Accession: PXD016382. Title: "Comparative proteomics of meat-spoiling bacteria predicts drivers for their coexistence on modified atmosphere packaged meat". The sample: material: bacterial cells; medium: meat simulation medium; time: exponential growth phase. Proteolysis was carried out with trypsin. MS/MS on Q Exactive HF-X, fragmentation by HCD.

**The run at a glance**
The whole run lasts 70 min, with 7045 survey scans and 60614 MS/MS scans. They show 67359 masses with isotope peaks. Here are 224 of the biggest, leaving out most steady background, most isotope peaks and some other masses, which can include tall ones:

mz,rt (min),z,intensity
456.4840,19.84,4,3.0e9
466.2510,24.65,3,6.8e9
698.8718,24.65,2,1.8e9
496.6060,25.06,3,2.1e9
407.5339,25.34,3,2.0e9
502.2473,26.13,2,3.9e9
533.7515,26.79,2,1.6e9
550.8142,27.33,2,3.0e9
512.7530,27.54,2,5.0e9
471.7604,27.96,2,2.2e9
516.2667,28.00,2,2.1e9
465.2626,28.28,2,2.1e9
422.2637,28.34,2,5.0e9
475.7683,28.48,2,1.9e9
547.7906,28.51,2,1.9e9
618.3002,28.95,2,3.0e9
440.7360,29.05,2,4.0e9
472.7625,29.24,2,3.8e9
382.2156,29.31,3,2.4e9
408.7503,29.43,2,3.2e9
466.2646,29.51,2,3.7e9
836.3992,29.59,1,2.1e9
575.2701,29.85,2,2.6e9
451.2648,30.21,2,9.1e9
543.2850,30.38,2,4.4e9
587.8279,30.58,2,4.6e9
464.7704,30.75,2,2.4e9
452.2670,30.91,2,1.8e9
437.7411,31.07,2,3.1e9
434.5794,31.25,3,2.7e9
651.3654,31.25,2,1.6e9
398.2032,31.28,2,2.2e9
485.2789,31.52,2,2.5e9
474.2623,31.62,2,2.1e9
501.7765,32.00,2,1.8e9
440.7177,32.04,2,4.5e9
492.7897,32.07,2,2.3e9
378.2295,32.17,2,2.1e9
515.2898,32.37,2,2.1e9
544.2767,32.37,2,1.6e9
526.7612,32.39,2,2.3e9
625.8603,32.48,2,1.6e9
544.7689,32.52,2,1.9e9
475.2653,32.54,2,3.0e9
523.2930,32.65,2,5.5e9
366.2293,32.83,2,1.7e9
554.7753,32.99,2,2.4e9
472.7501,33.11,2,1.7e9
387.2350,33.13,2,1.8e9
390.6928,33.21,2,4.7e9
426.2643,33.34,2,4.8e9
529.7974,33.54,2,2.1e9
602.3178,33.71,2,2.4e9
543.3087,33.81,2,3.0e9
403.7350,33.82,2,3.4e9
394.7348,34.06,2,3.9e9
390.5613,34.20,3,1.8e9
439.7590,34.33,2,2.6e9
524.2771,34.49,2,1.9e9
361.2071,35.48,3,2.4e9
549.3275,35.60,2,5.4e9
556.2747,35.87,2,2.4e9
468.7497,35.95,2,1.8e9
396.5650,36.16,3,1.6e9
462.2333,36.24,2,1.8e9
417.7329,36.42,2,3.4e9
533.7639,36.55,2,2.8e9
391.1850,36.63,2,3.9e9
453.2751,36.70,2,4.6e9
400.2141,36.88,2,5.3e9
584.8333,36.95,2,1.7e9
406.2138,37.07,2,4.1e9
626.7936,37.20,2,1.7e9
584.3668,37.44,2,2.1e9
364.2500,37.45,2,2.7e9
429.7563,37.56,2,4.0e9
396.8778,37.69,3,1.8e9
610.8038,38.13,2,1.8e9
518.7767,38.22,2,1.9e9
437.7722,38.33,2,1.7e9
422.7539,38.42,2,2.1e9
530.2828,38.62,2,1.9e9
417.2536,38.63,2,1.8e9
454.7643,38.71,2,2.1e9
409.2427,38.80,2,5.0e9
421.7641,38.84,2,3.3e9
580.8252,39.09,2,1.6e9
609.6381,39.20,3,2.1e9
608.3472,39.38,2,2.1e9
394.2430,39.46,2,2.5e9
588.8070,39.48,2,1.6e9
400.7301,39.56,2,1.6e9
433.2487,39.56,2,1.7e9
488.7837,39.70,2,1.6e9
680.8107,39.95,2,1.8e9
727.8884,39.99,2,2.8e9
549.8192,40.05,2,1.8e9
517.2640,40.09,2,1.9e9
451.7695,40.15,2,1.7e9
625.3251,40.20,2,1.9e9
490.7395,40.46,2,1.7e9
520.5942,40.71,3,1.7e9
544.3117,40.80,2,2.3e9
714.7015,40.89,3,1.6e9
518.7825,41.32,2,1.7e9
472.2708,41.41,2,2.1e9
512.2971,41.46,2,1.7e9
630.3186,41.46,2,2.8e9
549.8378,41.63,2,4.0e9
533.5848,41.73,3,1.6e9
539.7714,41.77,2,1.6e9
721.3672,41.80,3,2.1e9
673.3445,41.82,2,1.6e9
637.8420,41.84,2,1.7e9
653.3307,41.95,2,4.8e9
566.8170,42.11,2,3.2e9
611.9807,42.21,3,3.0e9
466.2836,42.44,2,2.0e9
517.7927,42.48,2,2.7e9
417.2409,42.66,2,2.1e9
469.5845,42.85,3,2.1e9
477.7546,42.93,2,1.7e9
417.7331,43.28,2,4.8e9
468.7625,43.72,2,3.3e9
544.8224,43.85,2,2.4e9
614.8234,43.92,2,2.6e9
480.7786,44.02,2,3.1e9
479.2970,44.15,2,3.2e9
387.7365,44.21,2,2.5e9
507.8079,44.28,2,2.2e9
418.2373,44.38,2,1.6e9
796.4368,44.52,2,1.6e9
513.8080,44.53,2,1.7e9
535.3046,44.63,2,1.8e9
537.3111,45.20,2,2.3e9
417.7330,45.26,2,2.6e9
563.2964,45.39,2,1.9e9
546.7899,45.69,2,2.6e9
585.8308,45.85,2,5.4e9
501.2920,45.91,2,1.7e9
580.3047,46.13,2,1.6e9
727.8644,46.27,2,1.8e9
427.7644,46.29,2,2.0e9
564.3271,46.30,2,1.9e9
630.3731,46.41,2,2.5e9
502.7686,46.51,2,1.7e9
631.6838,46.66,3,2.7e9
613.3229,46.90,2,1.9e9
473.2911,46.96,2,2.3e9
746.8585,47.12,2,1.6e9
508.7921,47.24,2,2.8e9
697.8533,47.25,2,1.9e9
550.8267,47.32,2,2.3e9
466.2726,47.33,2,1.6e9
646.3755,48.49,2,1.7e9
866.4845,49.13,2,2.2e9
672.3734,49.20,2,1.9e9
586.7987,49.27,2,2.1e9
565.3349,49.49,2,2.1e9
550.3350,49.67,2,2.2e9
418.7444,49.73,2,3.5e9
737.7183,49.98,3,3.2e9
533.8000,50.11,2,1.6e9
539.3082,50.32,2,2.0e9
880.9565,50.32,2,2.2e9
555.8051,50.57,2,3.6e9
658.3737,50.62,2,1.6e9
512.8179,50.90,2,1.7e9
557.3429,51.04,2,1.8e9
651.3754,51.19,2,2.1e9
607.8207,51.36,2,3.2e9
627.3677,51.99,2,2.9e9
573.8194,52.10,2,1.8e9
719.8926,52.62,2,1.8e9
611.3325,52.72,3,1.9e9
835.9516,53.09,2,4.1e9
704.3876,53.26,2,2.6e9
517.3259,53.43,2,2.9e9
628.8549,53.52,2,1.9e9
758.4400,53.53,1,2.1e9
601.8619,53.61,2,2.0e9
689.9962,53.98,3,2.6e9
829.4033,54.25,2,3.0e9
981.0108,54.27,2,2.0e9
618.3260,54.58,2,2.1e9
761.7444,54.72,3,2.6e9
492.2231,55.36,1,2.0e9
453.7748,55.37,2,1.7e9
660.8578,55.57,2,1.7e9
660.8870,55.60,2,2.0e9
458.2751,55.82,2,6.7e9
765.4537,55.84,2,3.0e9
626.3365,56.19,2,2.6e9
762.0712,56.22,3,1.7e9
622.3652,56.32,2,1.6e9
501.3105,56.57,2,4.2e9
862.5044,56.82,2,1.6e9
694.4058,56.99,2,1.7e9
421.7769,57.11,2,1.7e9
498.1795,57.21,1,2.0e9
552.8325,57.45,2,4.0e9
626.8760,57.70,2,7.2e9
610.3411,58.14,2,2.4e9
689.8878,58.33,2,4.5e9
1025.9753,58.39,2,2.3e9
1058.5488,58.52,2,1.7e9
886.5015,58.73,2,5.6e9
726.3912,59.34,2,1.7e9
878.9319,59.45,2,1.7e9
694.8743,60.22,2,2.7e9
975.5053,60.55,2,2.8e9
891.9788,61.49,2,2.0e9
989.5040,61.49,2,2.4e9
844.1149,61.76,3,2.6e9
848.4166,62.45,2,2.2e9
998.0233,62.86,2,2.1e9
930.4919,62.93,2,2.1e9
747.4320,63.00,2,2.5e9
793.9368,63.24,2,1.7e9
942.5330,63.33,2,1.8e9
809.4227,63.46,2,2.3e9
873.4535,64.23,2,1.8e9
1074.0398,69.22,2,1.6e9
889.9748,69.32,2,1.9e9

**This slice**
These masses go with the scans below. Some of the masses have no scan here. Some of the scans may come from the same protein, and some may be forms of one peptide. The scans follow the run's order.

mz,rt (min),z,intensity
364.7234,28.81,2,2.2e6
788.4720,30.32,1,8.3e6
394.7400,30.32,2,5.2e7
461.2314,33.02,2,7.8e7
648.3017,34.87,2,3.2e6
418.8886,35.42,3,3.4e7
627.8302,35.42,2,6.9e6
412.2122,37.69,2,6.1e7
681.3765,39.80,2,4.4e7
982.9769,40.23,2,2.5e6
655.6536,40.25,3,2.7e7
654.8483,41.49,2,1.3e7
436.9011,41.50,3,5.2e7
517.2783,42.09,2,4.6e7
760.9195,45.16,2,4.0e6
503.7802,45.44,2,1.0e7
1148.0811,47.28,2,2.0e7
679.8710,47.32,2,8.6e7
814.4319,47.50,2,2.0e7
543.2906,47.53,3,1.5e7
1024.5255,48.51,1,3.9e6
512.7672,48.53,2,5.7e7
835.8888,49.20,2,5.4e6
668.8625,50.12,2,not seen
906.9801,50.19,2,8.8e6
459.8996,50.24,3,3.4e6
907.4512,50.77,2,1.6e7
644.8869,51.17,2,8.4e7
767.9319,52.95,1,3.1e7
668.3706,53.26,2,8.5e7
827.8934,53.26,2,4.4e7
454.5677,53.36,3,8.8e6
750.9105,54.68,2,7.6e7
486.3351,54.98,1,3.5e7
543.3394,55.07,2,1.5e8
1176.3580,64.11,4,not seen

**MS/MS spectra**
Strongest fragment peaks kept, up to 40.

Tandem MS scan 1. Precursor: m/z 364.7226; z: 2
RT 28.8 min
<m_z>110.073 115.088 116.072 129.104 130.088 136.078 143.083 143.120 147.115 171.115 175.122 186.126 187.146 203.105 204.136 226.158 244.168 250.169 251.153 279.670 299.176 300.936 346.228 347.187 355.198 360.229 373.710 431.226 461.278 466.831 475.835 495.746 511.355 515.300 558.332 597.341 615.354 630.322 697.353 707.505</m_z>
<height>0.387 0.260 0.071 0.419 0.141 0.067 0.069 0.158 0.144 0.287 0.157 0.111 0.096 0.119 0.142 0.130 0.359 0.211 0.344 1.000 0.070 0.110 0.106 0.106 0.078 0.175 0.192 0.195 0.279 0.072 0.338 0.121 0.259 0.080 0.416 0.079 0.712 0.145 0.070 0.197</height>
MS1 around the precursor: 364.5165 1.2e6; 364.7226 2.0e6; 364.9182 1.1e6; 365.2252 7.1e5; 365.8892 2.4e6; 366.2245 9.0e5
Peaks accounted for: 147.115 [y1 +K], 204.136 [y2 +G], 360.229 [y4 +GV], 461.278 [y5 +T], 558.332 [y6 +P], 279.670 [y6(2+)], 615.354 [y7 +G], 171.115 [b2 +LG], 129.104 [y1-H2O], 130.088 [y1-NH3], 186.126 [y2-H2O], 597.341 [y7-H2O], 299.176 [y7-H2O(2+)], 143.120 [a2]
Candidate peptides:
#1 LGPTGVGK 99%
Source protein: ATP-dependent Clp protease ATP-binding subunit (C122C_0264, A0A9Q3SW81)

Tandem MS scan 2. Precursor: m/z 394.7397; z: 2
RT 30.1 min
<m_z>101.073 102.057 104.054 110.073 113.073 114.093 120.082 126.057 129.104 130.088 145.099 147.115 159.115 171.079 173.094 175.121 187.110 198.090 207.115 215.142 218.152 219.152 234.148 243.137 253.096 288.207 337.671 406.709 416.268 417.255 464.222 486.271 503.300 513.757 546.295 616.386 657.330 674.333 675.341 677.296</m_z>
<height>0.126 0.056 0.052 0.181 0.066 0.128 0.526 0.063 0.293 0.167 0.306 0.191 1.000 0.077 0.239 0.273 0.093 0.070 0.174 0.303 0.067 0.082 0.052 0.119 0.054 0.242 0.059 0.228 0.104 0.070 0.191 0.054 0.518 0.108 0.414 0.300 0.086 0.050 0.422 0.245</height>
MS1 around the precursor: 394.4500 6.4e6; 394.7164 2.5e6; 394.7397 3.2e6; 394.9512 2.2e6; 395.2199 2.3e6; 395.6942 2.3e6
Peaks accounted for: 175.121 [y1 +R], 416.268 [y4 +AVA], 503.300 [y5 +S], 616.386 [y6 +I], 173.094 [b2 +TA], 486.271 [y5-NH3], 145.099 [a2]
Candidate peptides:
#1 TAISAVAR 99%
Source protein: ATP-dependent Clp protease ATP-binding subunit (C122C_0264, A0A9Q3SW81)

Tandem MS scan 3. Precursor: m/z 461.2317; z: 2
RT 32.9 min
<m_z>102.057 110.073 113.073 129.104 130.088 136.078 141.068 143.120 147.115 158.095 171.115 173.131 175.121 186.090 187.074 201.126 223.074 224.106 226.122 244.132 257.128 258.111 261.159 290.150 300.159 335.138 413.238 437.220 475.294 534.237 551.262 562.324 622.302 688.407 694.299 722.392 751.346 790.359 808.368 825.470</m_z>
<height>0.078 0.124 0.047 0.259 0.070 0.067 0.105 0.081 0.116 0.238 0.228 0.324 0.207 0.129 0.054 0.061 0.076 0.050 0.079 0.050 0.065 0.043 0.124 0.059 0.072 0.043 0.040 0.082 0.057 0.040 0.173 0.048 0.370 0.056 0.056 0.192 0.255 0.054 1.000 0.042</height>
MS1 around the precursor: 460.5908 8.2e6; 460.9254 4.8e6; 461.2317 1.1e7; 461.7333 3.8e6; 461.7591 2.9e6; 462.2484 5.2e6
Peaks accounted for: 175.121 [y1 +R], 290.150 [y2 +D], 437.220 [y3 +F], 551.262 [y4 +N], 622.302 [y5 +A], 751.346 [y6 +E], 808.368 [y7 +G], 171.115 [b2 +IG], 300.159 [b3 +E], 158.095 [y1-NH3], 534.237 [y4-NH3], 790.359 [y7-H2O], 143.120 [a2], 187.074 [int(GE)], 258.111 [int(GEA)], 102.057 [Imm-E]
Candidate peptides:
#1 IGEANFDR 99%
Source protein: HPr kinase/phosphorylase (hprK, A0A9Q3XW63)
Probable second peptide in the scan: NAAANLHNVTINK (3+), giving 147.115 [y1], 186.090 [b2], 257.128 [b3], 261.159 [y2], 475.294 [y4], 688.407 [y6], 825.470 [y7]

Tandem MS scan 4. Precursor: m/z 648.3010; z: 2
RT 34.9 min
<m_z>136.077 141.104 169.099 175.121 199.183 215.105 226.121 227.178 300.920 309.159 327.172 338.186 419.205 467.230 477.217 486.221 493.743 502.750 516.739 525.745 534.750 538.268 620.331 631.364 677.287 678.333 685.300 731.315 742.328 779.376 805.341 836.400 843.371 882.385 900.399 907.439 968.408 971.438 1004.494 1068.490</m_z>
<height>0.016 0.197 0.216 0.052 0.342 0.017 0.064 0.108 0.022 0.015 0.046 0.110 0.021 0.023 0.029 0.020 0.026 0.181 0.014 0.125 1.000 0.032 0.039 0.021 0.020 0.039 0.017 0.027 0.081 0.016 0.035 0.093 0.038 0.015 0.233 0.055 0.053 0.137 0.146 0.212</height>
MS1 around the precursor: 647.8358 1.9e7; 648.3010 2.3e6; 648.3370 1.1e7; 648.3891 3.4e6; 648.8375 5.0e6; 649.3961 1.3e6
Peaks accounted for: 175.121 [y1 +R], 805.341 [y6], 968.408 [y7 +Y], 215.105 [b2 +VD], 731.315 [b6-NH3], 136.077 [Imm-Y]
Candidate peptides:
#1 VDIYQEDEER 90%
Source protein: HPr kinase/phosphorylase (hprK, A0A9Q3XW63)

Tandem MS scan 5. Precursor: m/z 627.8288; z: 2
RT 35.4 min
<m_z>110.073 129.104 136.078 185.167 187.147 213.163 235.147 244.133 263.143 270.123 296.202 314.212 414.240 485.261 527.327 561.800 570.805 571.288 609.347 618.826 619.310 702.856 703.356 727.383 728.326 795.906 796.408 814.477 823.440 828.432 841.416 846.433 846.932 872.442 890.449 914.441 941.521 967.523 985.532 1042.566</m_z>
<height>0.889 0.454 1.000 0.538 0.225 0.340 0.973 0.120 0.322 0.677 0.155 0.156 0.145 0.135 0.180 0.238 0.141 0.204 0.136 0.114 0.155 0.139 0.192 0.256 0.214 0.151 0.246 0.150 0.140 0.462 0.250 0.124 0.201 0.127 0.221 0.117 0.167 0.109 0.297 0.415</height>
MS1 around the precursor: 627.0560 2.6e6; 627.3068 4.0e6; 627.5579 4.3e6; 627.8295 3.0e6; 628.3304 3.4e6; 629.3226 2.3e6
Peaks accounted for: 270.123 [y2 +HN], 728.326 [y6], 841.416 [y7 +L], 485.261 [y8(2+) +K], 571.288 [y10(2+) +GD], 414.240 [b4], 527.327 [b5 +L], 872.442 [b8 +EDT], 985.532 [b9 +I], 561.800 [b10(2+) +H], 967.523 [b9-H2O], 618.826 [prec-H2O(2+)], 619.310 [prec-NH3(2+)], 110.073 [Imm-H]
Candidate peptides:
#1 LGDKLEDTIHN 99%
Source protein: Uncharacterized protein (C122C_1181, A0ABM9UZN1)
Probable second peptide in the scan: IVTLTGTDAHVK (2+), giving 213.163 [b2], 314.212 [b3], 727.383 [y7], 828.432 [y8], 941.521 [y9], 1042.566 [y10]

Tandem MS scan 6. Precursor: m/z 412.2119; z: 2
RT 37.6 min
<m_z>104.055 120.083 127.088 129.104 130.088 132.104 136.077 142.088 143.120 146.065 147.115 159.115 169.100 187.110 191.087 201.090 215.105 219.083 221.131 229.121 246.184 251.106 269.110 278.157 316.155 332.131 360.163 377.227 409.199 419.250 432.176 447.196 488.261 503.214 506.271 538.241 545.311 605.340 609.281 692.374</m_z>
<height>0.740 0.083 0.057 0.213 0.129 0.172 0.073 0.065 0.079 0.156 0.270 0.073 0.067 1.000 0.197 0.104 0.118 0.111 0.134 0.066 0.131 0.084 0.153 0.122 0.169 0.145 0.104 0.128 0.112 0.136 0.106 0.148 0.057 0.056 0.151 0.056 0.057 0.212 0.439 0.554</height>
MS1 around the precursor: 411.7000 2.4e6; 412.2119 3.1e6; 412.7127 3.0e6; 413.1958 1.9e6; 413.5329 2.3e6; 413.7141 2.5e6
Peaks accounted for: 147.115 [y1 +K], 246.184 [y2 +V], 377.227 [y3 +M], 506.271 [y4 +E], 605.340 [y5 +V], 692.374 [y6 +S], 219.083 [b2 +MS], 447.196 [b4 +VE], 129.104 [y1-H2O], 130.088 [y1-NH3], 488.261 [y4-H2O], 191.087 [a2], 159.115 [int(SV-CO)], 169.100 [int(SV-H2O)], 187.110 [int(SV)], 229.121 [int(VE)], 316.155 [int(SVE)], 360.163 [int(VEM)], 104.055 [Imm-M]
Candidate peptides:
#1 MSVEMVK 99%
Source protein: HPr kinase/phosphorylase (hprK, A0A9Q3XW63)

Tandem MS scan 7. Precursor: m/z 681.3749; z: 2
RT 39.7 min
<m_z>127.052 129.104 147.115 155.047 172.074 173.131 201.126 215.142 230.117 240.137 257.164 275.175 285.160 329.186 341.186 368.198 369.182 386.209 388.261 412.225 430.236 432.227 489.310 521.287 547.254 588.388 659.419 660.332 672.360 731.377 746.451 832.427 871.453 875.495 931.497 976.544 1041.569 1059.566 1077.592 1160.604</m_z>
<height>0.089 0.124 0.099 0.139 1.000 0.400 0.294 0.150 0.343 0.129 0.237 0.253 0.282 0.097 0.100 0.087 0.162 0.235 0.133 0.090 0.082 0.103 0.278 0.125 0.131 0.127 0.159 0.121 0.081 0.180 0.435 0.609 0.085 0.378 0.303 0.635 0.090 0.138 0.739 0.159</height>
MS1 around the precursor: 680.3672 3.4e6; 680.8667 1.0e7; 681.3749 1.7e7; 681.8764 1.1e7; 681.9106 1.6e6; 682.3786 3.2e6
Peaks accounted for: 147.115 [y1 +K], 275.175 [y3 +GA], 388.261 [y4 +I], 489.310 [y5 +T], 659.419 [y7 +AV], 746.451 [y8 +S], 875.495 [y9 +E], 976.544 [y10 +T], 1077.592 [y11 +T], 172.074 [b2 +GN], 285.160 [b3 +I], 386.209 [b4 +T], 129.104 [y1-H2O], 201.126 [y2-NH3], 155.047 [b2-NH3], 368.198 [b4-H2O], 369.182 [b4-NH3], 257.164 [a3], 215.142 [int(IT)], 329.186 [int(NIT)]
Candidate peptides:
#1 GNITTESAVTIGAK 99%
Source protein: ATP-dependent Clp protease ATP-binding subunit (C122C_0264, A0A9Q3SW81)
Probable second peptide in the scan: TVTQVTALDEAGR (2+), giving 430.236 [b4], 432.227 [y4], 547.254 [y5], 731.377 [y7], 832.427 [y8], 931.497 [y9], 1160.604 [y11]

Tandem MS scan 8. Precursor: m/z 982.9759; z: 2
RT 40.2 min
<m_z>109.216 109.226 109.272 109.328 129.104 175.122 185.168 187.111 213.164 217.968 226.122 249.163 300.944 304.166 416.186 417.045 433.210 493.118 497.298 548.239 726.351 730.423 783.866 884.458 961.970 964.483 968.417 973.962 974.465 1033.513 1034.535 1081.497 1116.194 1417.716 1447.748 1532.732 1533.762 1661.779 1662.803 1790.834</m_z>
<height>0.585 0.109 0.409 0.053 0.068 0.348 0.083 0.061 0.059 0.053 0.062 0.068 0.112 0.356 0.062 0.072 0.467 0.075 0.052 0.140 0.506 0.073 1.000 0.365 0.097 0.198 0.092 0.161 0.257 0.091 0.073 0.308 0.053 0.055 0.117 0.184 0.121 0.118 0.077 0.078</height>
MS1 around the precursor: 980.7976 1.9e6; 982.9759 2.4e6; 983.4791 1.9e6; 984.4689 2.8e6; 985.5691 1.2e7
Compared with scan 4, the neutral mass is about 669.35 Da heavier. The peaks in common include scan 4's y1 and y7. Moved by the same mass: that scan's b2 to 884.458 (b8 here).
Peaks accounted for: 175.122 [y1 +R], 304.166 [y2 +E], 433.210 [y3 +E], 548.239 [y4 +D], 968.417 [y7 +YQE], 1081.497 [y8 +I], 726.351 [y11(2+) +RVD], 783.866 [y12(2+) +D], 213.164 [b2 +LV], 884.458 [b8], 1417.716 [b12], 1532.732 [b13 +D], 1661.779 [b14 +E], 1790.834 [b15 +E], 416.186 [y3-NH3], 185.168 [a2], 974.465 [prec-NH3(2+)]
Candidate peptides:
#1 LVADDRVDIYQEDEER 99%
Source protein: HPr kinase/phosphorylase (hprK, A0A9Q3XW63)

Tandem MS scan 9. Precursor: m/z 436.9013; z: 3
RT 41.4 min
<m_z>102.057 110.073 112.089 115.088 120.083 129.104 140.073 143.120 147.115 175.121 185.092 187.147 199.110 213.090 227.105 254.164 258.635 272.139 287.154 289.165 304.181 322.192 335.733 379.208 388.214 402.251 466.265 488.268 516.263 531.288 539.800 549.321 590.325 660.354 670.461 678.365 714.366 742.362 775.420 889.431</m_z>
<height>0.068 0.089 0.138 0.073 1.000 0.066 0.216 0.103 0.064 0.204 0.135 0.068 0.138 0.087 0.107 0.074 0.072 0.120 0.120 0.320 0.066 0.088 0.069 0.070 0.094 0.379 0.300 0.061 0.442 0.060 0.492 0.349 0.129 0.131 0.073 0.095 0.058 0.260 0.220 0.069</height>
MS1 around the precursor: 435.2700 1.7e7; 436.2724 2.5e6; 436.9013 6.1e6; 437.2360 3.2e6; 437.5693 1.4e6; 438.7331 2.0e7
Peaks accounted for: 175.121 [y1 +R], 289.165 [y2 +N], 402.251 [y3 +I], 549.321 [y4 +F], 678.365 [y5 +E], 775.420 [y6 +P], 388.214 [y6(2+)], 466.265 [y7(2+) +R], 539.800 [y8(2+) +F], 590.325 [y9(2+) +T], 272.139 [y2-NH3], 660.354 [y5-H2O], 379.208 [y6-H2O(2+)], 531.288 [y8-NH3(2+)], 213.090 [b2-H2O], 516.263 [b4-H2O], 258.635 [b4-H2O(2+)], 742.362 [b6-H2O], 889.431 [b7-H2O], 102.057 [a1], 199.110 [int(PE-CO)], 227.105 [int(PE)], 254.164 [int(RP)], 304.181 [int(FR)], 112.089 [Imm-R-NH3], 120.083 [Imm-F]
Candidate peptides:
#1 ETFRPEFINR 99%
Source protein: ATP-dependent Clp protease ATP-binding subunit (C122C_0264, A0A9Q3SW81)

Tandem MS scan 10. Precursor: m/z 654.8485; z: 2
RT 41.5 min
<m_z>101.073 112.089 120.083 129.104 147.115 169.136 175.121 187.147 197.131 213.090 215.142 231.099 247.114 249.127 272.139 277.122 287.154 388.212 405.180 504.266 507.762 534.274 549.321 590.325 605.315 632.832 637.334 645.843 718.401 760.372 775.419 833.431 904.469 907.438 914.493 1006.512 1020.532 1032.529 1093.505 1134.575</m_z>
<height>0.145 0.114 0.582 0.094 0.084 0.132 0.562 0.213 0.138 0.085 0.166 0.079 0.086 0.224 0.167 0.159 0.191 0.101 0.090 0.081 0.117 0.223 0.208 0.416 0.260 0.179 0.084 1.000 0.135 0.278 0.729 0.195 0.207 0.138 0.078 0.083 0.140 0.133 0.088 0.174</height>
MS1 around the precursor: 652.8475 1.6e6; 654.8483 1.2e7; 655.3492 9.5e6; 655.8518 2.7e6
Same neutral mass as scan 9, at another charge and at about the same time. Shared peaks include scan 9's y1, y4, y6, y6(2+) and y9(2+).
Peaks accounted for: 175.121 [y1 +R], 549.321 [y4 +FIN], 775.419 [y6 +PE], 388.212 [y6(2+)], 590.325 [y9(2+) +TFR], 231.099 [b2 +ET], 534.274 [b4 +FR], 760.372 [b6 +PE], 907.438 [b7 +F], 1020.532 [b8 +I], 1134.575 [b9 +N], 272.139 [y2-NH3], 914.493 [y7-NH3], 213.090 [b2-H2O], 645.843 [prec-H2O(2+)], 249.127 [int(TF)], 277.122 [int(EF)], 112.089 [Imm-R-NH3], 120.083 [Imm-F]
Candidate peptides:
#1 ETFRPEFINR 99%
Source protein: ATP-dependent Clp protease ATP-binding subunit (C122C_0264, A0A9Q3SW81)

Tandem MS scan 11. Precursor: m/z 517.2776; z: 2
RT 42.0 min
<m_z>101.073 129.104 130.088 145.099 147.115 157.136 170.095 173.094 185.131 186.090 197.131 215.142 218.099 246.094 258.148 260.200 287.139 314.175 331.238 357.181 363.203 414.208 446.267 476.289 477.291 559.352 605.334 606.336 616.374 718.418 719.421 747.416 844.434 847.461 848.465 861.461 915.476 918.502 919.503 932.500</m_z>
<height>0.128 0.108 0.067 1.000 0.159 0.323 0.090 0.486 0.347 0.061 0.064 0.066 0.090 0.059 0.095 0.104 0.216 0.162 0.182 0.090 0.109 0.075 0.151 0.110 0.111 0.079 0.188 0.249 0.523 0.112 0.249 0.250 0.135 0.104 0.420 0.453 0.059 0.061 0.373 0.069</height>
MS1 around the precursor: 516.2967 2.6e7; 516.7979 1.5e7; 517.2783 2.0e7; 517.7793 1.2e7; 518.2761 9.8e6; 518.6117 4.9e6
Peaks accounted for: 147.115 [y1 +K], 260.200 [y2 +L], 331.238 [y3 +A], 446.267 [y4 +D], 559.352 [y5 +I], 616.374 [y6 +G], 747.416 [y7 +M], 861.461 [y8 +N], 932.500 [y9 +A], 173.094 [b2 +TA], 287.139 [b3 +N], 129.104 [y1-H2O], 130.088 [y1-NH3], 844.434 [y8-NH3], 915.476 [y9-NH3], 145.099 [a2], 157.136 [int(AL-CO)], 185.131 [int(AL)], 186.090 [int(AN)], 218.099 [int(NM-CO)], 246.094 [int(NM)], 357.181 [int(GIDA)]
Candidate peptides:
#1 TANMGIDALK 99%
Source protein: HPr kinase/phosphorylase (hprK, A0A9Q3XW63)

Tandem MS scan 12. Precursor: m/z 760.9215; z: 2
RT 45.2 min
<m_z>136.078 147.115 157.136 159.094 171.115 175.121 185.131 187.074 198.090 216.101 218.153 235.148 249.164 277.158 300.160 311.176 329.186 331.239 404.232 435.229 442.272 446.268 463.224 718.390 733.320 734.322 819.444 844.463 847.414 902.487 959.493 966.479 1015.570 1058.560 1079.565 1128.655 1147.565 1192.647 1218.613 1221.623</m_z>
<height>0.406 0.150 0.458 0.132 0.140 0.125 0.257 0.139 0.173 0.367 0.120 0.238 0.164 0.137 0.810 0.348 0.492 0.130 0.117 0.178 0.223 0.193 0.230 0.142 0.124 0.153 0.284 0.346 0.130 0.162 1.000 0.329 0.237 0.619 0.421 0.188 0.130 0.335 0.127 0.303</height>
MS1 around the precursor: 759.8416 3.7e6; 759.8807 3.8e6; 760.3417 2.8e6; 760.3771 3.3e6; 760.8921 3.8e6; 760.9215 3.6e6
Peaks accounted for: 175.121 [y1 +R], 404.232 [y4 +GAT], 718.390 [y7 +SNL], 819.444 [y8 +T], 966.479 [y9 +M[Oxidation]], 1079.565 [y10 +I], 1192.647 [y11 +I], 216.101 [b2 +NT], 329.186 [b3 +I], 442.272 [b4 +I], 902.487 [y9-CH4SO], 1015.570 [y10-CH4SO], 1128.655 [y11-CH4SO], 198.090 [b2-H2O], 311.176 [b3-H2O]
Candidate peptides:
#1 NTIIIM[Oxidation]TSNLGATR 99%
Source protein: ATP-dependent Clp protease ATP-binding subunit (C122C_0264, A0A9Q3SW81)
Probable second peptide in the scan: ADIYVDGNQVDLAK (2+), giving 147.115 [y1], 187.074 [b2], 218.153 [y2], 300.160 [b3], 331.239 [y3], 446.268 [y4], 463.224 [b4], 844.463 [y8], 959.493 [y9], 1058.560 [y10], 1221.623 [y11]

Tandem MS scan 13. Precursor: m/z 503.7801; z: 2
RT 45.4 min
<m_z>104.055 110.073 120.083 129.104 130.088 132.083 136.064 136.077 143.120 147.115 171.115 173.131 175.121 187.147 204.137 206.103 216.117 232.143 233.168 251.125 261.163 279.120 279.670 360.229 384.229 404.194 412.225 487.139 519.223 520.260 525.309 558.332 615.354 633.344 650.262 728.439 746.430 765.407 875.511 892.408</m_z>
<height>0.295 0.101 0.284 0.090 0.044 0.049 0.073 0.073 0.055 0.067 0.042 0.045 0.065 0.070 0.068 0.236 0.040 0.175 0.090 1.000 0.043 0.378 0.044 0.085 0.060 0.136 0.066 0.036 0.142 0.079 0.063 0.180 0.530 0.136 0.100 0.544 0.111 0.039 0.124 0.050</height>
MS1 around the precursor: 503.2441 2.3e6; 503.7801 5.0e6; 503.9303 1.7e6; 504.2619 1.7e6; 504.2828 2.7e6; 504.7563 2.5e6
Against scan 1, this peptide measures about 278.12 Da heavier. Shared peaks include that scan's y1, y2, y4, y6, y6(2+) and y7.
Peaks accounted for: 147.115 [y1 +K], 204.137 [y2 +G], 360.229 [y4 +GV], 558.332 [y6 +PT], 279.670 [y6(2+)], 615.354 [y7 +G], 728.439 [y8 +L], 875.511 [y9 +F], 279.120 [b2 +MF], 129.104 [y1-H2O], 130.088 [y1-NH3], 251.125 [a2], 143.120 [int(LG-CO)], 171.115 [int(LG)], 233.168 [int(FL-CO)], 261.163 [int(FL)], 412.225 [int(PTGVG)], 104.055 [Imm-M], 120.083 [Imm-F]
Candidate peptides:
#1 MFLGPTGVGK 99%
Source protein: ATP-dependent Clp protease ATP-binding subunit (C122C_0264, A0A9Q3SW81)

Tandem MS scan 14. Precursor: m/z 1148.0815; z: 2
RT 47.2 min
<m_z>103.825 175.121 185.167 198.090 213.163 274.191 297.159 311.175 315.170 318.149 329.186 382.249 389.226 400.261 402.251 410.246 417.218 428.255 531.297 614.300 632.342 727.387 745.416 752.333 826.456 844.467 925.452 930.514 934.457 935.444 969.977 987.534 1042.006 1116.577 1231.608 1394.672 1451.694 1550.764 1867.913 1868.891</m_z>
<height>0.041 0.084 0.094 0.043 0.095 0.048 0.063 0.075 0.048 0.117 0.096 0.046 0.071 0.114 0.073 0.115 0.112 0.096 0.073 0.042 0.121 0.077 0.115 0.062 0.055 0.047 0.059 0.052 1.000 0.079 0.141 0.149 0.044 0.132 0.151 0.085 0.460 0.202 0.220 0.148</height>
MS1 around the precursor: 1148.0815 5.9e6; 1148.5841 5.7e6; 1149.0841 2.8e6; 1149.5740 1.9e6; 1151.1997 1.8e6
Peaks accounted for: 175.121 [y1 +R], 274.191 [y2 +V], 402.251 [y3 +Q], 531.297 [y4 +E], 632.342 [y5 +T], 930.514 [y8 +GQL], 987.534 [y9 +G], 1116.577 [y10 +E], 1231.608 [y11 +D], 1394.672 [y12 +Y], 1451.694 [y13 +G], 1550.764 [y14 +V], 1867.913 [y17 +PGY], 934.457 [y17(2+)], 969.977 [y18(2+) +A], 1042.006 [y20(2+) +GS], 213.163 [b2 +LV], 428.255 [b5 +GSA], 844.467 [b9], 925.452 [y17-H2O(2+)], 410.246 [b5-H2O], 727.387 [b8-H2O], 826.456 [b9-H2O], 185.167 [a2], 400.261 [a5], 315.170 [int(VGSA)], 318.149 [int(PGY)], 417.218 [int(PGYV)]
Candidate peptides:
#1 LVGSAPGYVGYDEGGQLTEQVR 99%
Source protein: ATP-dependent Clp protease ATP-binding subunit (C122C_0264, A0A9Q3SW81)

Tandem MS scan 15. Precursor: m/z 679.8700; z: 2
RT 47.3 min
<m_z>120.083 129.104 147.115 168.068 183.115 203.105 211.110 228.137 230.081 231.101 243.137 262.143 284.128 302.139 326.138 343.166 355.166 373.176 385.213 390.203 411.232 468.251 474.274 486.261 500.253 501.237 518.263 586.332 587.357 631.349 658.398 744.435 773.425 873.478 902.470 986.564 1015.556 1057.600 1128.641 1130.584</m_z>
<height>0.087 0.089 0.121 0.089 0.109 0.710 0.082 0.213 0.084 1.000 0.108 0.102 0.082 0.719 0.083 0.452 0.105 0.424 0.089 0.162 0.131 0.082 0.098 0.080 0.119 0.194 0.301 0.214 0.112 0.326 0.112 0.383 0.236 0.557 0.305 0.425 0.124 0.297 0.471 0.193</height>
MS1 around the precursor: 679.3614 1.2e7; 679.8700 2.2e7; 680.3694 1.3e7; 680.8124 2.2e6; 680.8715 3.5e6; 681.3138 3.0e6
Peaks accounted for: 147.115 [y1 +K], 262.143 [y2 +D], 390.203 [y3 +Q], 518.263 [y4 +Q], 631.349 [y5 +I], 744.435 [y6 +L], 873.478 [y7 +E], 986.564 [y8 +L], 1057.600 [y9 +A], 1128.641 [y10 +A], 231.101 [b2 +TE], 302.139 [b3 +A], 373.176 [b4 +A], 486.261 [b5 +L], 129.104 [y1-H2O], 500.253 [y4-H2O], 501.237 [y4-NH3], 284.128 [b3-H2O], 355.166 [b4-H2O], 468.251 [b5-H2O], 203.105 [a2], 243.137 [int(LE)], 385.213 [int(EAAL)]
Candidate peptides:
#1 TEAALELIQQDK 99%
Source protein: HPr kinase/phosphorylase (hprK, A0A9Q3XW63)
Probable second peptide in the scan: LNDLEDALQQAK (2+), giving 228.137 [b2], 343.166 [b3], 474.274 [y4], 587.357 [y5], 658.398 [y6], 773.425 [y7], 902.470 [y8], 1015.556 [y9], 1130.584 [y10]

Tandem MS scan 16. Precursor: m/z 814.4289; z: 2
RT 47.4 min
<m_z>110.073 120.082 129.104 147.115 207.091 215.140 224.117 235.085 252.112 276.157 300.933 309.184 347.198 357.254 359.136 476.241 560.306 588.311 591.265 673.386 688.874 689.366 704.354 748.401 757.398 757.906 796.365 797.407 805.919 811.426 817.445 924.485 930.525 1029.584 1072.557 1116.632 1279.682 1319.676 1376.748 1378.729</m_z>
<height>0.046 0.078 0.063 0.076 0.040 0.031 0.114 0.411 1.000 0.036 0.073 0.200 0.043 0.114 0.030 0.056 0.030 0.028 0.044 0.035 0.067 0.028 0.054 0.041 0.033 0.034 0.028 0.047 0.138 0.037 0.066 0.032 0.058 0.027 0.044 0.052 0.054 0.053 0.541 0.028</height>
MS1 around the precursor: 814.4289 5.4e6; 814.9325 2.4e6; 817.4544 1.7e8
Peaks accounted for: 147.115 [y1 +K], 276.157 [y2 +E], 347.198 [y3 +A], 476.241 [y4 +E], 591.265 [y5 +D], 704.354 [y6 +L], 817.445 [y7 +L], 930.525 [y8 +I], 1029.584 [y9 +V], 1116.632 [y10 +S], 1279.682 [y11 +Y], 1376.748 [y12 +P], 688.874 [y12(2+)], 757.398 [y13(2+) +H], 252.112 [b2 +NH], 811.426 [b7], 924.485 [b8 +L], 129.104 [y1-H2O], 748.401 [y13-H2O(2+)], 235.085 [b2-NH3], 224.117 [a2], 805.919 [prec-NH3(2+)], 110.073 [Imm-H], 757.906 [y13(2+)+i]
Candidate peptides:
#1 NHPYSVILLDEAEK 99%
Source protein: ATP-dependent Clp protease ATP-binding subunit (C122C_0264, A0A9Q3SW81)

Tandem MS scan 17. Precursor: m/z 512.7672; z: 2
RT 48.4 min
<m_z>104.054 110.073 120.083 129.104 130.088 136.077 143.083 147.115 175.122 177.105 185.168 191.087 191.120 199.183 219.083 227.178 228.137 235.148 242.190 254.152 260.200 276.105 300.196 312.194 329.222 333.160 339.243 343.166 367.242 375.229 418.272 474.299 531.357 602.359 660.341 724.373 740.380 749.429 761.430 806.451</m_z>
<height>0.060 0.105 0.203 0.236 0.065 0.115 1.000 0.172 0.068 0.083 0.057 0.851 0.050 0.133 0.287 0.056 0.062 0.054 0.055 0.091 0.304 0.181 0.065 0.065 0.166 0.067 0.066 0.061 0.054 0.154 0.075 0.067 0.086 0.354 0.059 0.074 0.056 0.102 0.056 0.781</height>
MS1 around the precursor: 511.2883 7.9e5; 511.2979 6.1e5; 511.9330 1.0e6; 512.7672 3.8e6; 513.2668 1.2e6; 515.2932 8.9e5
Peaks accounted for: 147.115 [y1 +K], 260.200 [y2 +L], 375.229 [y3 +D], 474.299 [y4 +V], 602.359 [y6 +GA], 749.429 [y7 +F], 806.451 [y8 +G], 219.083 [b2 +SM], 276.105 [b3 +G], 129.104 [y1-H2O], 130.088 [y1-NH3], 242.190 [y2-H2O], 191.087 [a2], 228.137 [int(GAV)], 333.160 [int(GFGA)], 343.166 [int(GAVD)], 104.054 [Imm-M], 120.083 [Imm-F]
Candidate peptides:
#1 SMGFGAVDLK 99%
Source protein: ATP-dependent Clp protease ATP-binding subunit (C122C_0264, A0A9Q3SW81)

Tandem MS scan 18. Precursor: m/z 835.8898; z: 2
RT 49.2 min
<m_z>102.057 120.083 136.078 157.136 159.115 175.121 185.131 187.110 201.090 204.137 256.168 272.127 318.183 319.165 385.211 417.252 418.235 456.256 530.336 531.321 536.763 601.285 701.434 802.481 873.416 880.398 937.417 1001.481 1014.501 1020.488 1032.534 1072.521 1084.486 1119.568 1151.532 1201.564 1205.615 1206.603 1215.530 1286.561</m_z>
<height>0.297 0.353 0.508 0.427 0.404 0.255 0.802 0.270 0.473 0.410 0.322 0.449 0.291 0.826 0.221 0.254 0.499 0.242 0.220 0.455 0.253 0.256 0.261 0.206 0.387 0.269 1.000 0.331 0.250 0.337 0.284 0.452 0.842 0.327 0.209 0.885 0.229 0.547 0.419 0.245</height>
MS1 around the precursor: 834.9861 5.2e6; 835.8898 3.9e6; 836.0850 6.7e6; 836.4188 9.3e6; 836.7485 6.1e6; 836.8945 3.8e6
Peaks accounted for: 175.121 [y1 +R], 880.398 [y7], 937.417 [y8 +G], 1084.486 [y9 +F], 1215.530 [y10 +M], 1286.561 [y11 +A], 185.131 [b2 +AL], 256.168 [b3 +A], 385.211 [b4 +E], 456.256 [b5 +A], 873.416 [y8-CH4SO], 1020.488 [y9-CH4SO], 1151.532 [y10-CH4SO], 157.136 [a2], 272.127 [int(AEA)], 102.057 [Imm-E], 120.083 [Imm-F]
Candidate peptides:
#1 ALAEAMFGSEDNM[Oxidation]IR 99%
Source protein: ATP-dependent Clp protease ATP-binding subunit (C122C_0264, A0A9Q3SW81)

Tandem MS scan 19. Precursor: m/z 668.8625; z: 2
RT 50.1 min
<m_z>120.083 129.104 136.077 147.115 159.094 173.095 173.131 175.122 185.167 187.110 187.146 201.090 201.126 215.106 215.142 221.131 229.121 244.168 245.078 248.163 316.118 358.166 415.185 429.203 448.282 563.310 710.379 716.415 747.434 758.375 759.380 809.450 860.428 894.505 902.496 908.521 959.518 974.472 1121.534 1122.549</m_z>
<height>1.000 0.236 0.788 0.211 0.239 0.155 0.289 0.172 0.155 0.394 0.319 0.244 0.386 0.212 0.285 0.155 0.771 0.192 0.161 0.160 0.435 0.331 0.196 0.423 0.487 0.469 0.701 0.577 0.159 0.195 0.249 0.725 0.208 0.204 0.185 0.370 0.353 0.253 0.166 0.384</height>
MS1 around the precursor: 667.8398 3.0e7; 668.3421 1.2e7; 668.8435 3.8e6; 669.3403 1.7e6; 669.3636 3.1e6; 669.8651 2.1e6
Peaks accounted for: 147.115 [y1 +K], 248.163 [y2 +T], 448.282 [y4 +SL], 563.310 [y5 +D], 710.379 [y6 +F], 809.450 [y7 +V], 908.521 [y8 +V], 229.121 [b2 +LD], 358.166 [b3 +E], 429.203 [b4 +A], 129.104 [y1-H2O], 201.126 [a2], 173.095 [int(EA-CO)], 187.146 [int(LT-CO)], 201.090 [int(EA)], 215.142 [int(LT)], 245.078 [int(DE)], 316.118 [int(DEA)], 415.185 [int(DEAV)], 120.083 [Imm-F]
Candidate peptides:
#1 LDEAVVFDSLTK 99%
Source protein: ATP-dependent Clp protease ATP-binding subunit (C122C_0264, A0A9Q3SW81) (or a close relative)

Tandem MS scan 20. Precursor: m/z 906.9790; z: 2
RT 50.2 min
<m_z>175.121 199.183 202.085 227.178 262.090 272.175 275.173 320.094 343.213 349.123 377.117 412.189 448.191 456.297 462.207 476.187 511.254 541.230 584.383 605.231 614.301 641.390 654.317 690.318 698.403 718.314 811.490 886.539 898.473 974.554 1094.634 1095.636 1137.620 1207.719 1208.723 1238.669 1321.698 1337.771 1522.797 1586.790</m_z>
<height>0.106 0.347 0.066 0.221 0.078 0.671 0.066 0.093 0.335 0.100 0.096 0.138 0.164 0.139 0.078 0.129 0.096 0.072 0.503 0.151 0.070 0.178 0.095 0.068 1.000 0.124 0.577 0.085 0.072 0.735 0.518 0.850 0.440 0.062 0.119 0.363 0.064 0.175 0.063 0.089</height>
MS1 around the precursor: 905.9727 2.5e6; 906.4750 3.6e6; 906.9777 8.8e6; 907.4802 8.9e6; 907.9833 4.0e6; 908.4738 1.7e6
Peaks accounted for: 175.121 [y1 +R], 272.175 [y2 +P], 343.213 [y3 +A], 456.297 [y4 +L], 698.403 [y7 +GGQ], 811.490 [y8 +L], 974.554 [y9 +Y], 1137.620 [y10 +Y], 1238.669 [y11 +T], 1586.790 [y14 +SNM[Oxidation]], 227.178 [b2 +IL], 1321.698 [y12-CH4SO], 199.183 [a2], 898.473 [prec-NH3(2+)], 202.085 [int(SN)], 262.090 [int(NM[Oxidation])], 349.123 [int(SNM[Oxidation])], 462.207 [int(LSNM[Oxidation])]
Candidate peptides:
#1 ILSNM[Oxidation]TYYLGGQLAPR 99%
Source protein: HPr kinase/phosphorylase (hprK, A0A9Q3XW63)
Probable second peptide in the scan: GDM[Oxidation]GVEIPAENVPLVQK (2+), giving 275.173 [y2], 320.094 [b3], 377.117 [b4], 476.187 [b5], 584.383 [y5], 605.231 [b6], 718.314 [b7], 1094.634 [y10], 1207.719 [y11]

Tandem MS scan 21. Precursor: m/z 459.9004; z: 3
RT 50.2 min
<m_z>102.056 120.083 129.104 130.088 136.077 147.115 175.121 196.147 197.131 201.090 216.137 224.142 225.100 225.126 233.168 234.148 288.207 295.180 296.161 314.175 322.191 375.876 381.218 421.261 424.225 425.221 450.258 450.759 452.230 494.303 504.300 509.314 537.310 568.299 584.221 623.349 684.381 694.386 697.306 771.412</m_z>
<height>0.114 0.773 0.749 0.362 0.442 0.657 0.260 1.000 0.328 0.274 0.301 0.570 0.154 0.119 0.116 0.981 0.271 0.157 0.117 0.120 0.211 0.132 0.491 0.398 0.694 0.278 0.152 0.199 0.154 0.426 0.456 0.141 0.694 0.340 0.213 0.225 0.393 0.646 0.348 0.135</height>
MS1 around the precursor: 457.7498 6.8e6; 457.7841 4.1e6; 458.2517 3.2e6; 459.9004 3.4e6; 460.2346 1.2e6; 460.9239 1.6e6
Peaks accounted for: 175.121 [y1 +R], 322.191 [y2 +F], 421.261 [y3 +V], 568.299 [y4 +M[Oxidation]], 584.221 [b5], 697.306 [b6 +L], 504.300 [y4-CH4SO], 102.056 [Imm-E], 120.083 [Imm-F]
Candidate peptides:
#1 MGHEELLM[Oxidation]VFR 99%
Source protein: HPr kinase/phosphorylase (hprK, A0A9Q3XW63)

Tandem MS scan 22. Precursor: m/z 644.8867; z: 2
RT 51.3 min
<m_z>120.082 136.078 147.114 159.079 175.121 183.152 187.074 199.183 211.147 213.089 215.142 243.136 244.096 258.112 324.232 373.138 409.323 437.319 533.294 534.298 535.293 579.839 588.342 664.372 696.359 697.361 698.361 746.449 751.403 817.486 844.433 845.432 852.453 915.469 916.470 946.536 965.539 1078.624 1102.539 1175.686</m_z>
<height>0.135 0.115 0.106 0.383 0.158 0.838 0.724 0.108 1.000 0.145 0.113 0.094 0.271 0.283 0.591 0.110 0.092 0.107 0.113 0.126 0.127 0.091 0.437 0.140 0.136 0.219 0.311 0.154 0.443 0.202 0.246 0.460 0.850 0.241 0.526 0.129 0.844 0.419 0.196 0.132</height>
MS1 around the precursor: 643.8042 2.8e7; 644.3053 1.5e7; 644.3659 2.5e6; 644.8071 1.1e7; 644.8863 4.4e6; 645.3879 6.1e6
Peaks accounted for: 175.121 [y1 +R], 664.372 [y6], 751.403 [y7 +S], 852.453 [y8 +T], 965.539 [y9 +L], 1078.624 [y10 +I], 1175.686 [y11 +P], 588.342 [y11(2+)], 211.147 [b2 +IP], 324.232 [b3 +I], 437.319 [b4 +L], 183.152 [a2], 409.323 [a4], 215.142 [int(LT)]
Candidate peptides:
#1 IPILTSTLTSSR 99%
Source protein: HPr kinase/phosphorylase (hprK, A0A9Q3XW63)
Probable second peptide in the scan: DAGEAFYLNMR (2+), giving 187.074 [b2], 244.096 [b3], 373.138 [b4], 533.294 [y4], 696.359 [y5]

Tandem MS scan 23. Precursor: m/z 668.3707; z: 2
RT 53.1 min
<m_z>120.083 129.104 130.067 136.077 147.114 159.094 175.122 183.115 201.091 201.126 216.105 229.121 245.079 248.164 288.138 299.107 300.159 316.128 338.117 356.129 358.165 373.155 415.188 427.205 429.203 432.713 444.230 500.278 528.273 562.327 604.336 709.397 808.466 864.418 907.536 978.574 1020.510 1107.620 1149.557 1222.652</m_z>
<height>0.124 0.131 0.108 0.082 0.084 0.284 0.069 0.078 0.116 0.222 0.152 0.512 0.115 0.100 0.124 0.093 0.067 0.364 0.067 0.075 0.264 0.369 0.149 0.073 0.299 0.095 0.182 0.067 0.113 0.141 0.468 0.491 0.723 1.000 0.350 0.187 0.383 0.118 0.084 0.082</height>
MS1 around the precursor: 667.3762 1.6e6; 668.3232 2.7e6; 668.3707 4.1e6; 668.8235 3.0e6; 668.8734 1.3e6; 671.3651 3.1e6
Peaks accounted for: 147.114 [y1 +K], 248.164 [y2 +T], 562.327 [y5 +NSL], 709.397 [y6 +F], 808.466 [y7 +V], 907.536 [y8 +V], 978.574 [y9 +A], 1107.620 [y10 +E], 1222.652 [y11 +D], 229.121 [b2 +LD], 358.165 [b3 +E], 429.203 [b4 +A], 528.273 [b5 +V], 129.104 [y1-H2O], 201.126 [a2], 500.278 [a5], 201.091 [int(EA)], 245.079 [int(DE)], 300.159 [int(EAV)], 415.188 [int(DEAV)], 120.083 [Imm-F]
Candidate peptides:
#1 LDEAVVFNSLTK 99%
Source protein: ATP-dependent Clp protease ATP-binding subunit (C122C_0264, A0A9Q3SW81)

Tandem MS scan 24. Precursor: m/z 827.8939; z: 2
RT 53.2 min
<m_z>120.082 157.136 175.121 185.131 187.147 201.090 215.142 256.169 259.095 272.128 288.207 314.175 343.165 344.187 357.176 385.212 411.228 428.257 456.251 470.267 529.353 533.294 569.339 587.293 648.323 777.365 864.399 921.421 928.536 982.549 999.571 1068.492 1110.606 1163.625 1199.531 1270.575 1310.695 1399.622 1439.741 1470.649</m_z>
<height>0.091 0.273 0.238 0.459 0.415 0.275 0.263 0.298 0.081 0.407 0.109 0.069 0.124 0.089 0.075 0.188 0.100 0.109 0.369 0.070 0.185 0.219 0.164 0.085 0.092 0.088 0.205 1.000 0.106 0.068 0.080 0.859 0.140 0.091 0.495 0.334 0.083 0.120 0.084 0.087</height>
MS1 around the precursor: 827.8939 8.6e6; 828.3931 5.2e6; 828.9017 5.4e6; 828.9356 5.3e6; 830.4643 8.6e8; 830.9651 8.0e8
Compared with scan 18, the neutral mass is about 15.99 Da lighter. The peaks in common include scan 18's b2, b3, b4, b5 and y1. Shifted by that mass: that scan's y7 to 864.399, y8 to 921.421, y9 to 1068.492, y10 to 1199.531, y11 to 1270.575.
Peaks accounted for: 175.121 [y1 +R], 288.207 [y2 +I], 533.294 [y4 +NM], 648.323 [y5 +D], 777.365 [y6 +E], 864.399 [y7 +S], 921.421 [y8 +G], 1068.492 [y9 +F], 1199.531 [y10 +M], 1270.575 [y11 +A], 1399.622 [y12 +E], 1470.649 [y13 +A], 185.131 [b2 +AL], 256.169 [b3 +A], 385.212 [b4 +E], 456.251 [b5 +A], 587.293 [b6 +M], 157.136 [a2], 428.257 [a5], 201.090 [int(AE)], 272.128 [int(AEA)], 314.175 [int(LAE)], 120.082 [Imm-F]
Candidate peptides:
#1 ALAEAMFGSEDNMIR 99%
Source protein: ATP-dependent Clp protease ATP-binding subunit (C122C_0264, A0A9Q3SW81)

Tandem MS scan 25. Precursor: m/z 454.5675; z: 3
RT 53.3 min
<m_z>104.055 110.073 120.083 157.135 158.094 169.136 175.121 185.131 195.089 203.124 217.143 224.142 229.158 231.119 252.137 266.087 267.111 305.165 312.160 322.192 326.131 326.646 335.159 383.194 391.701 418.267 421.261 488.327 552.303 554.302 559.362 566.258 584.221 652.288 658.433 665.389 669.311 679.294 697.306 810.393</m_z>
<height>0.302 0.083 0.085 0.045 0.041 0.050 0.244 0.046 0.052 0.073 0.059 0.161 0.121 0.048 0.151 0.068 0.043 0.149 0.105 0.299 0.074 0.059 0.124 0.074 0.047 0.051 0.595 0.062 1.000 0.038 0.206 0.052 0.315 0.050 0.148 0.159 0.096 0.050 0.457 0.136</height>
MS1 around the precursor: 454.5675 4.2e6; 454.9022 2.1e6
Relative to scan 21, this peptide measures about 16.00 Da lighter. Shared peaks include that scan's b5, b6, y1, y2 and y3. Shifted by that mass: that scan's y4 to 552.303.
Peaks accounted for: 175.121 [y1 +R], 322.192 [y2 +F], 421.261 [y3 +V], 552.303 [y4 +M], 665.389 [y5 +L], 326.131 [b3 +MGH], 584.221 [b5 +EE], 697.306 [b6 +L], 810.393 [b7 +L], 158.094 [y1-NH3], 305.165 [y2-NH3], 679.294 [b6-H2O], 669.311 [a6], 195.089 [int(GH)], 203.124 [int(MV-CO)], 231.119 [int(MV)], 267.111 [int(HE)], 104.055 [Imm-M], 110.073 [Imm-H], 120.083 [Imm-F]
Candidate peptides:
#1 MGHEELLMVFR 99%
Source protein: HPr kinase/phosphorylase (hprK, A0A9Q3XW63)

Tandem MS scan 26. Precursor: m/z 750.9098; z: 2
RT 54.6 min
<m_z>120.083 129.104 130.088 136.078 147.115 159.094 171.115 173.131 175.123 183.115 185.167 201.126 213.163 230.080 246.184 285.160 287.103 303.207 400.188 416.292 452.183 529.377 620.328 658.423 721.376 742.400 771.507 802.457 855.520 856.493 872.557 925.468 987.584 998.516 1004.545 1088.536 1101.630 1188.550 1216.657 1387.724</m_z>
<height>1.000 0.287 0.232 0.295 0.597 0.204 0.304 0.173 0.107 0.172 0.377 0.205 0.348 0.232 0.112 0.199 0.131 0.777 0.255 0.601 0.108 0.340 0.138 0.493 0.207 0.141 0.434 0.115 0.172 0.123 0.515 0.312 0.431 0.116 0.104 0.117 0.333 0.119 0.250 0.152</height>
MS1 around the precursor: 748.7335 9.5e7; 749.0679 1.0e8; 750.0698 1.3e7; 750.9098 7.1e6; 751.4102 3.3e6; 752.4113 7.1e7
Peaks accounted for: 147.115 [y1 +K], 246.184 [y2 +V], 303.207 [y3 +G], 416.292 [y4 +L], 529.377 [y5 +I], 658.423 [y6 +E], 771.507 [y7 +L], 872.557 [y8 +T], 987.584 [y9 +D], 1101.630 [y10 +N], 1216.657 [y11 +D], 1387.724 [y13 +GN], 171.115 [b2 +LG], 285.160 [b3 +N], 400.188 [b4 +D], 129.104 [y1-H2O], 130.088 [y1-NH3], 742.400 [prec-NH3(2+)], 230.080 [int(ND)], 287.103 [int(GND)]
Candidate peptides:
#1 LGNDNDTLEILGVK 99%
Source protein: HPr kinase/phosphorylase (hprK, A0A9Q3XW63)

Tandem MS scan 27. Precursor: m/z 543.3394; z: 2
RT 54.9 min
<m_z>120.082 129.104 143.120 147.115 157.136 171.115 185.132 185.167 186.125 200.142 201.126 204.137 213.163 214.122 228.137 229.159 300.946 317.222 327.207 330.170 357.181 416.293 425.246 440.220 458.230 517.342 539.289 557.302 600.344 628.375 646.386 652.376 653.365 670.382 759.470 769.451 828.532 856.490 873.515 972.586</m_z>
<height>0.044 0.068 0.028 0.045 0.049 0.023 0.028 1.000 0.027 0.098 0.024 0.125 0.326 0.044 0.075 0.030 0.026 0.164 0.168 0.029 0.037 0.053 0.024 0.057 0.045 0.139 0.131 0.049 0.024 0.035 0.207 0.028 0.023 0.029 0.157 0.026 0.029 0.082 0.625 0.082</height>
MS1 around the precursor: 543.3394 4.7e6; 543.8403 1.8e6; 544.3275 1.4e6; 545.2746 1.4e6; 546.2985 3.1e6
Peaks accounted for: 147.115 [y1 +K], 204.137 [y2 +G], 317.222 [y3 +L], 416.293 [y4 +V], 517.342 [y5 +T], 646.386 [y6 +E], 759.470 [y7 +L], 873.515 [y8 +N], 972.586 [y9 +V], 213.163 [b2 +LV], 327.207 [b3 +N], 670.382 [b6 +LET], 769.451 [b7 +V], 129.104 [y1-H2O], 186.125 [y2-H2O], 628.375 [y6-H2O], 856.490 [y8-NH3], 652.376 [b6-H2O], 653.365 [b6-NH3], 185.167 [a2], 143.120 [int(LG-CO)], 171.115 [int(LG)], 200.142 [int(NL-CO)], 201.126 [int(TV)], 214.122 [int(VN)], 228.137 [int(NL)], 330.170 [int(ETV)], 357.181 [int(NLE)], 458.230 [int(NLET)]
Candidate peptides:
#1 LVNLETVLGK 99%
Source protein: ATP-dependent Clp protease ATP-binding subunit (C122C_0264, A0A9Q3SW81)

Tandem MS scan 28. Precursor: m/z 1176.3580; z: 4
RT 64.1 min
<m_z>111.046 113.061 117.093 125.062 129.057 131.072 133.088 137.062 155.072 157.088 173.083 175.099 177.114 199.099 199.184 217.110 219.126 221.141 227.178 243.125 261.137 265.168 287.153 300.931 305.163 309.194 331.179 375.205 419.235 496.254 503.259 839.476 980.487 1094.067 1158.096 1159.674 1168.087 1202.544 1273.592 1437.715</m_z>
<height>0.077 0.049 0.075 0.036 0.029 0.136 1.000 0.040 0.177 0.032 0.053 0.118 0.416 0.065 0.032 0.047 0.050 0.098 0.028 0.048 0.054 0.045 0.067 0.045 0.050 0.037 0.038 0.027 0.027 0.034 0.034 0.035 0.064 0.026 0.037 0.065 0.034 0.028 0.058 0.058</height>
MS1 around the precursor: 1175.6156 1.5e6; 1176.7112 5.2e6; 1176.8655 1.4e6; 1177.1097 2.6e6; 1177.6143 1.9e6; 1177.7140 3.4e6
Peaks accounted for: no assignments
Candidate peptides: no peptide assigned

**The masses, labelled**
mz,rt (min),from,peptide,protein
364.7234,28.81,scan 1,LGPTGVGK,ATP-dependent Clp protease ATP-binding subunit (A0A9Q3SW81)
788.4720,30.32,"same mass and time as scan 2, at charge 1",TAISAVAR,ATP-dependent Clp protease ATP-binding subunit (A0A9Q3SW81)
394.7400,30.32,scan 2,TAISAVAR,ATP-dependent Clp protease ATP-binding subunit (A0A9Q3SW81)
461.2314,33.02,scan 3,IGEANFDR,hprK
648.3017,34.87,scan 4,VDIYQEDEER,hprK
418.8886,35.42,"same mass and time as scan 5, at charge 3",LGDKLEDTIHN,Uncharacterized protein (A0ABM9UZN1)
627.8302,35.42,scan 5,LGDKLEDTIHN,Uncharacterized protein (A0ABM9UZN1)
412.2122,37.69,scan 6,MSVEMVK,hprK
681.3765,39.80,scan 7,GNITTESAVTIGAK,ATP-dependent Clp protease ATP-binding subunit (A0A9Q3SW81)
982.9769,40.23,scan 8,LVADDRVDIYQEDEER,hprK
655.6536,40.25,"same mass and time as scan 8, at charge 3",LVADDRVDIYQEDEER,hprK
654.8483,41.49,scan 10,ETFRPEFINR,ATP-dependent Clp protease ATP-binding subunit (A0A9Q3SW81)
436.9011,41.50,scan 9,ETFRPEFINR,ATP-dependent Clp protease ATP-binding subunit (A0A9Q3SW81)
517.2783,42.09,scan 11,TANMGIDALK,hprK
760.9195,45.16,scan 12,NTIIIM[Oxidation]TSNLGATR,ATP-dependent Clp protease ATP-binding subunit (A0A9Q3SW81)
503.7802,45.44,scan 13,MFLGPTGVGK,ATP-dependent Clp protease ATP-binding subunit (A0A9Q3SW81)
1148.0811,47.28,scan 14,LVGSAPGYVGYDEGGQLTEQVR,ATP-dependent Clp protease ATP-binding subunit (A0A9Q3SW81)
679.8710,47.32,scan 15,TEAALELIQQDK,hprK
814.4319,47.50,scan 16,NHPYSVILLDEAEK,ATP-dependent Clp protease ATP-binding subunit (A0A9Q3SW81)
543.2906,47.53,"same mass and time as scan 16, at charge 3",NHPYSVILLDEAEK,ATP-dependent Clp protease ATP-binding subunit (A0A9Q3SW81)
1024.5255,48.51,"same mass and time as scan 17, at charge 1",SMGFGAVDLK,ATP-dependent Clp protease ATP-binding subunit (A0A9Q3SW81)
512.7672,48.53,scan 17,SMGFGAVDLK,ATP-dependent Clp protease ATP-binding subunit (A0A9Q3SW81)
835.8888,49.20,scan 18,ALAEAMFGSEDNM[Oxidation]IR,ATP-dependent Clp protease ATP-binding subunit (A0A9Q3SW81)
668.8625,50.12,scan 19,LDEAVVFDSLTK,ATP-dependent Clp protease ATP-binding subunit (A0A9Q3SW81) (or a close relative)
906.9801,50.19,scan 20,ILSNM[Oxidation]TYYLGGQLAPR,hprK
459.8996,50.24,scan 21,MGHEELLM[Oxidation]VFR,hprK
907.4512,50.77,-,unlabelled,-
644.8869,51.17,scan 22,IPILTSTLTSSR,hprK
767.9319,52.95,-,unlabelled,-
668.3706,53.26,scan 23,LDEAVVFNSLTK,ATP-dependent Clp protease ATP-binding subunit (A0A9Q3SW81)
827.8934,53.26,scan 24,ALAEAMFGSEDNMIR,ATP-dependent Clp protease ATP-binding subunit (A0A9Q3SW81)
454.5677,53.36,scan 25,MGHEELLMVFR,hprK
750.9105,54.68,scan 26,LGNDNDTLEILGVK,hprK
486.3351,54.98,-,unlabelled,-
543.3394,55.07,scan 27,LVNLETVLGK,ATP-dependent Clp protease ATP-binding subunit (A0A9Q3SW81)
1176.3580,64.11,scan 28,unlabelled,-

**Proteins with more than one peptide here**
- Scans 1, 2, 7, 9, 10, 12, 13, 14, 16, 17, 18, 19, 23, 24 and 27: 13 peptides of ATP-dependent Clp protease ATP-binding subunit (C122C_0264, A0A9Q3SW81). These scans cover residues 508-517, 524-531, 551-560, 566-580, 595-630, 660-673, 679-688, 704-725 and 793-806 of its 824 residues. 1 of the peptides could also come from a close relative.
- Scans 3, 4, 6, 8, 11, 15, 20, 21, 22, 25 and 26: 10 peptides of HPr kinase/phosphorylase (hprK, A0A9Q3XW63). These scans cover residues 68-78, 109-136, 162-173, 176-191, 240-261, 288-297 and 303-309 of its 320 residues.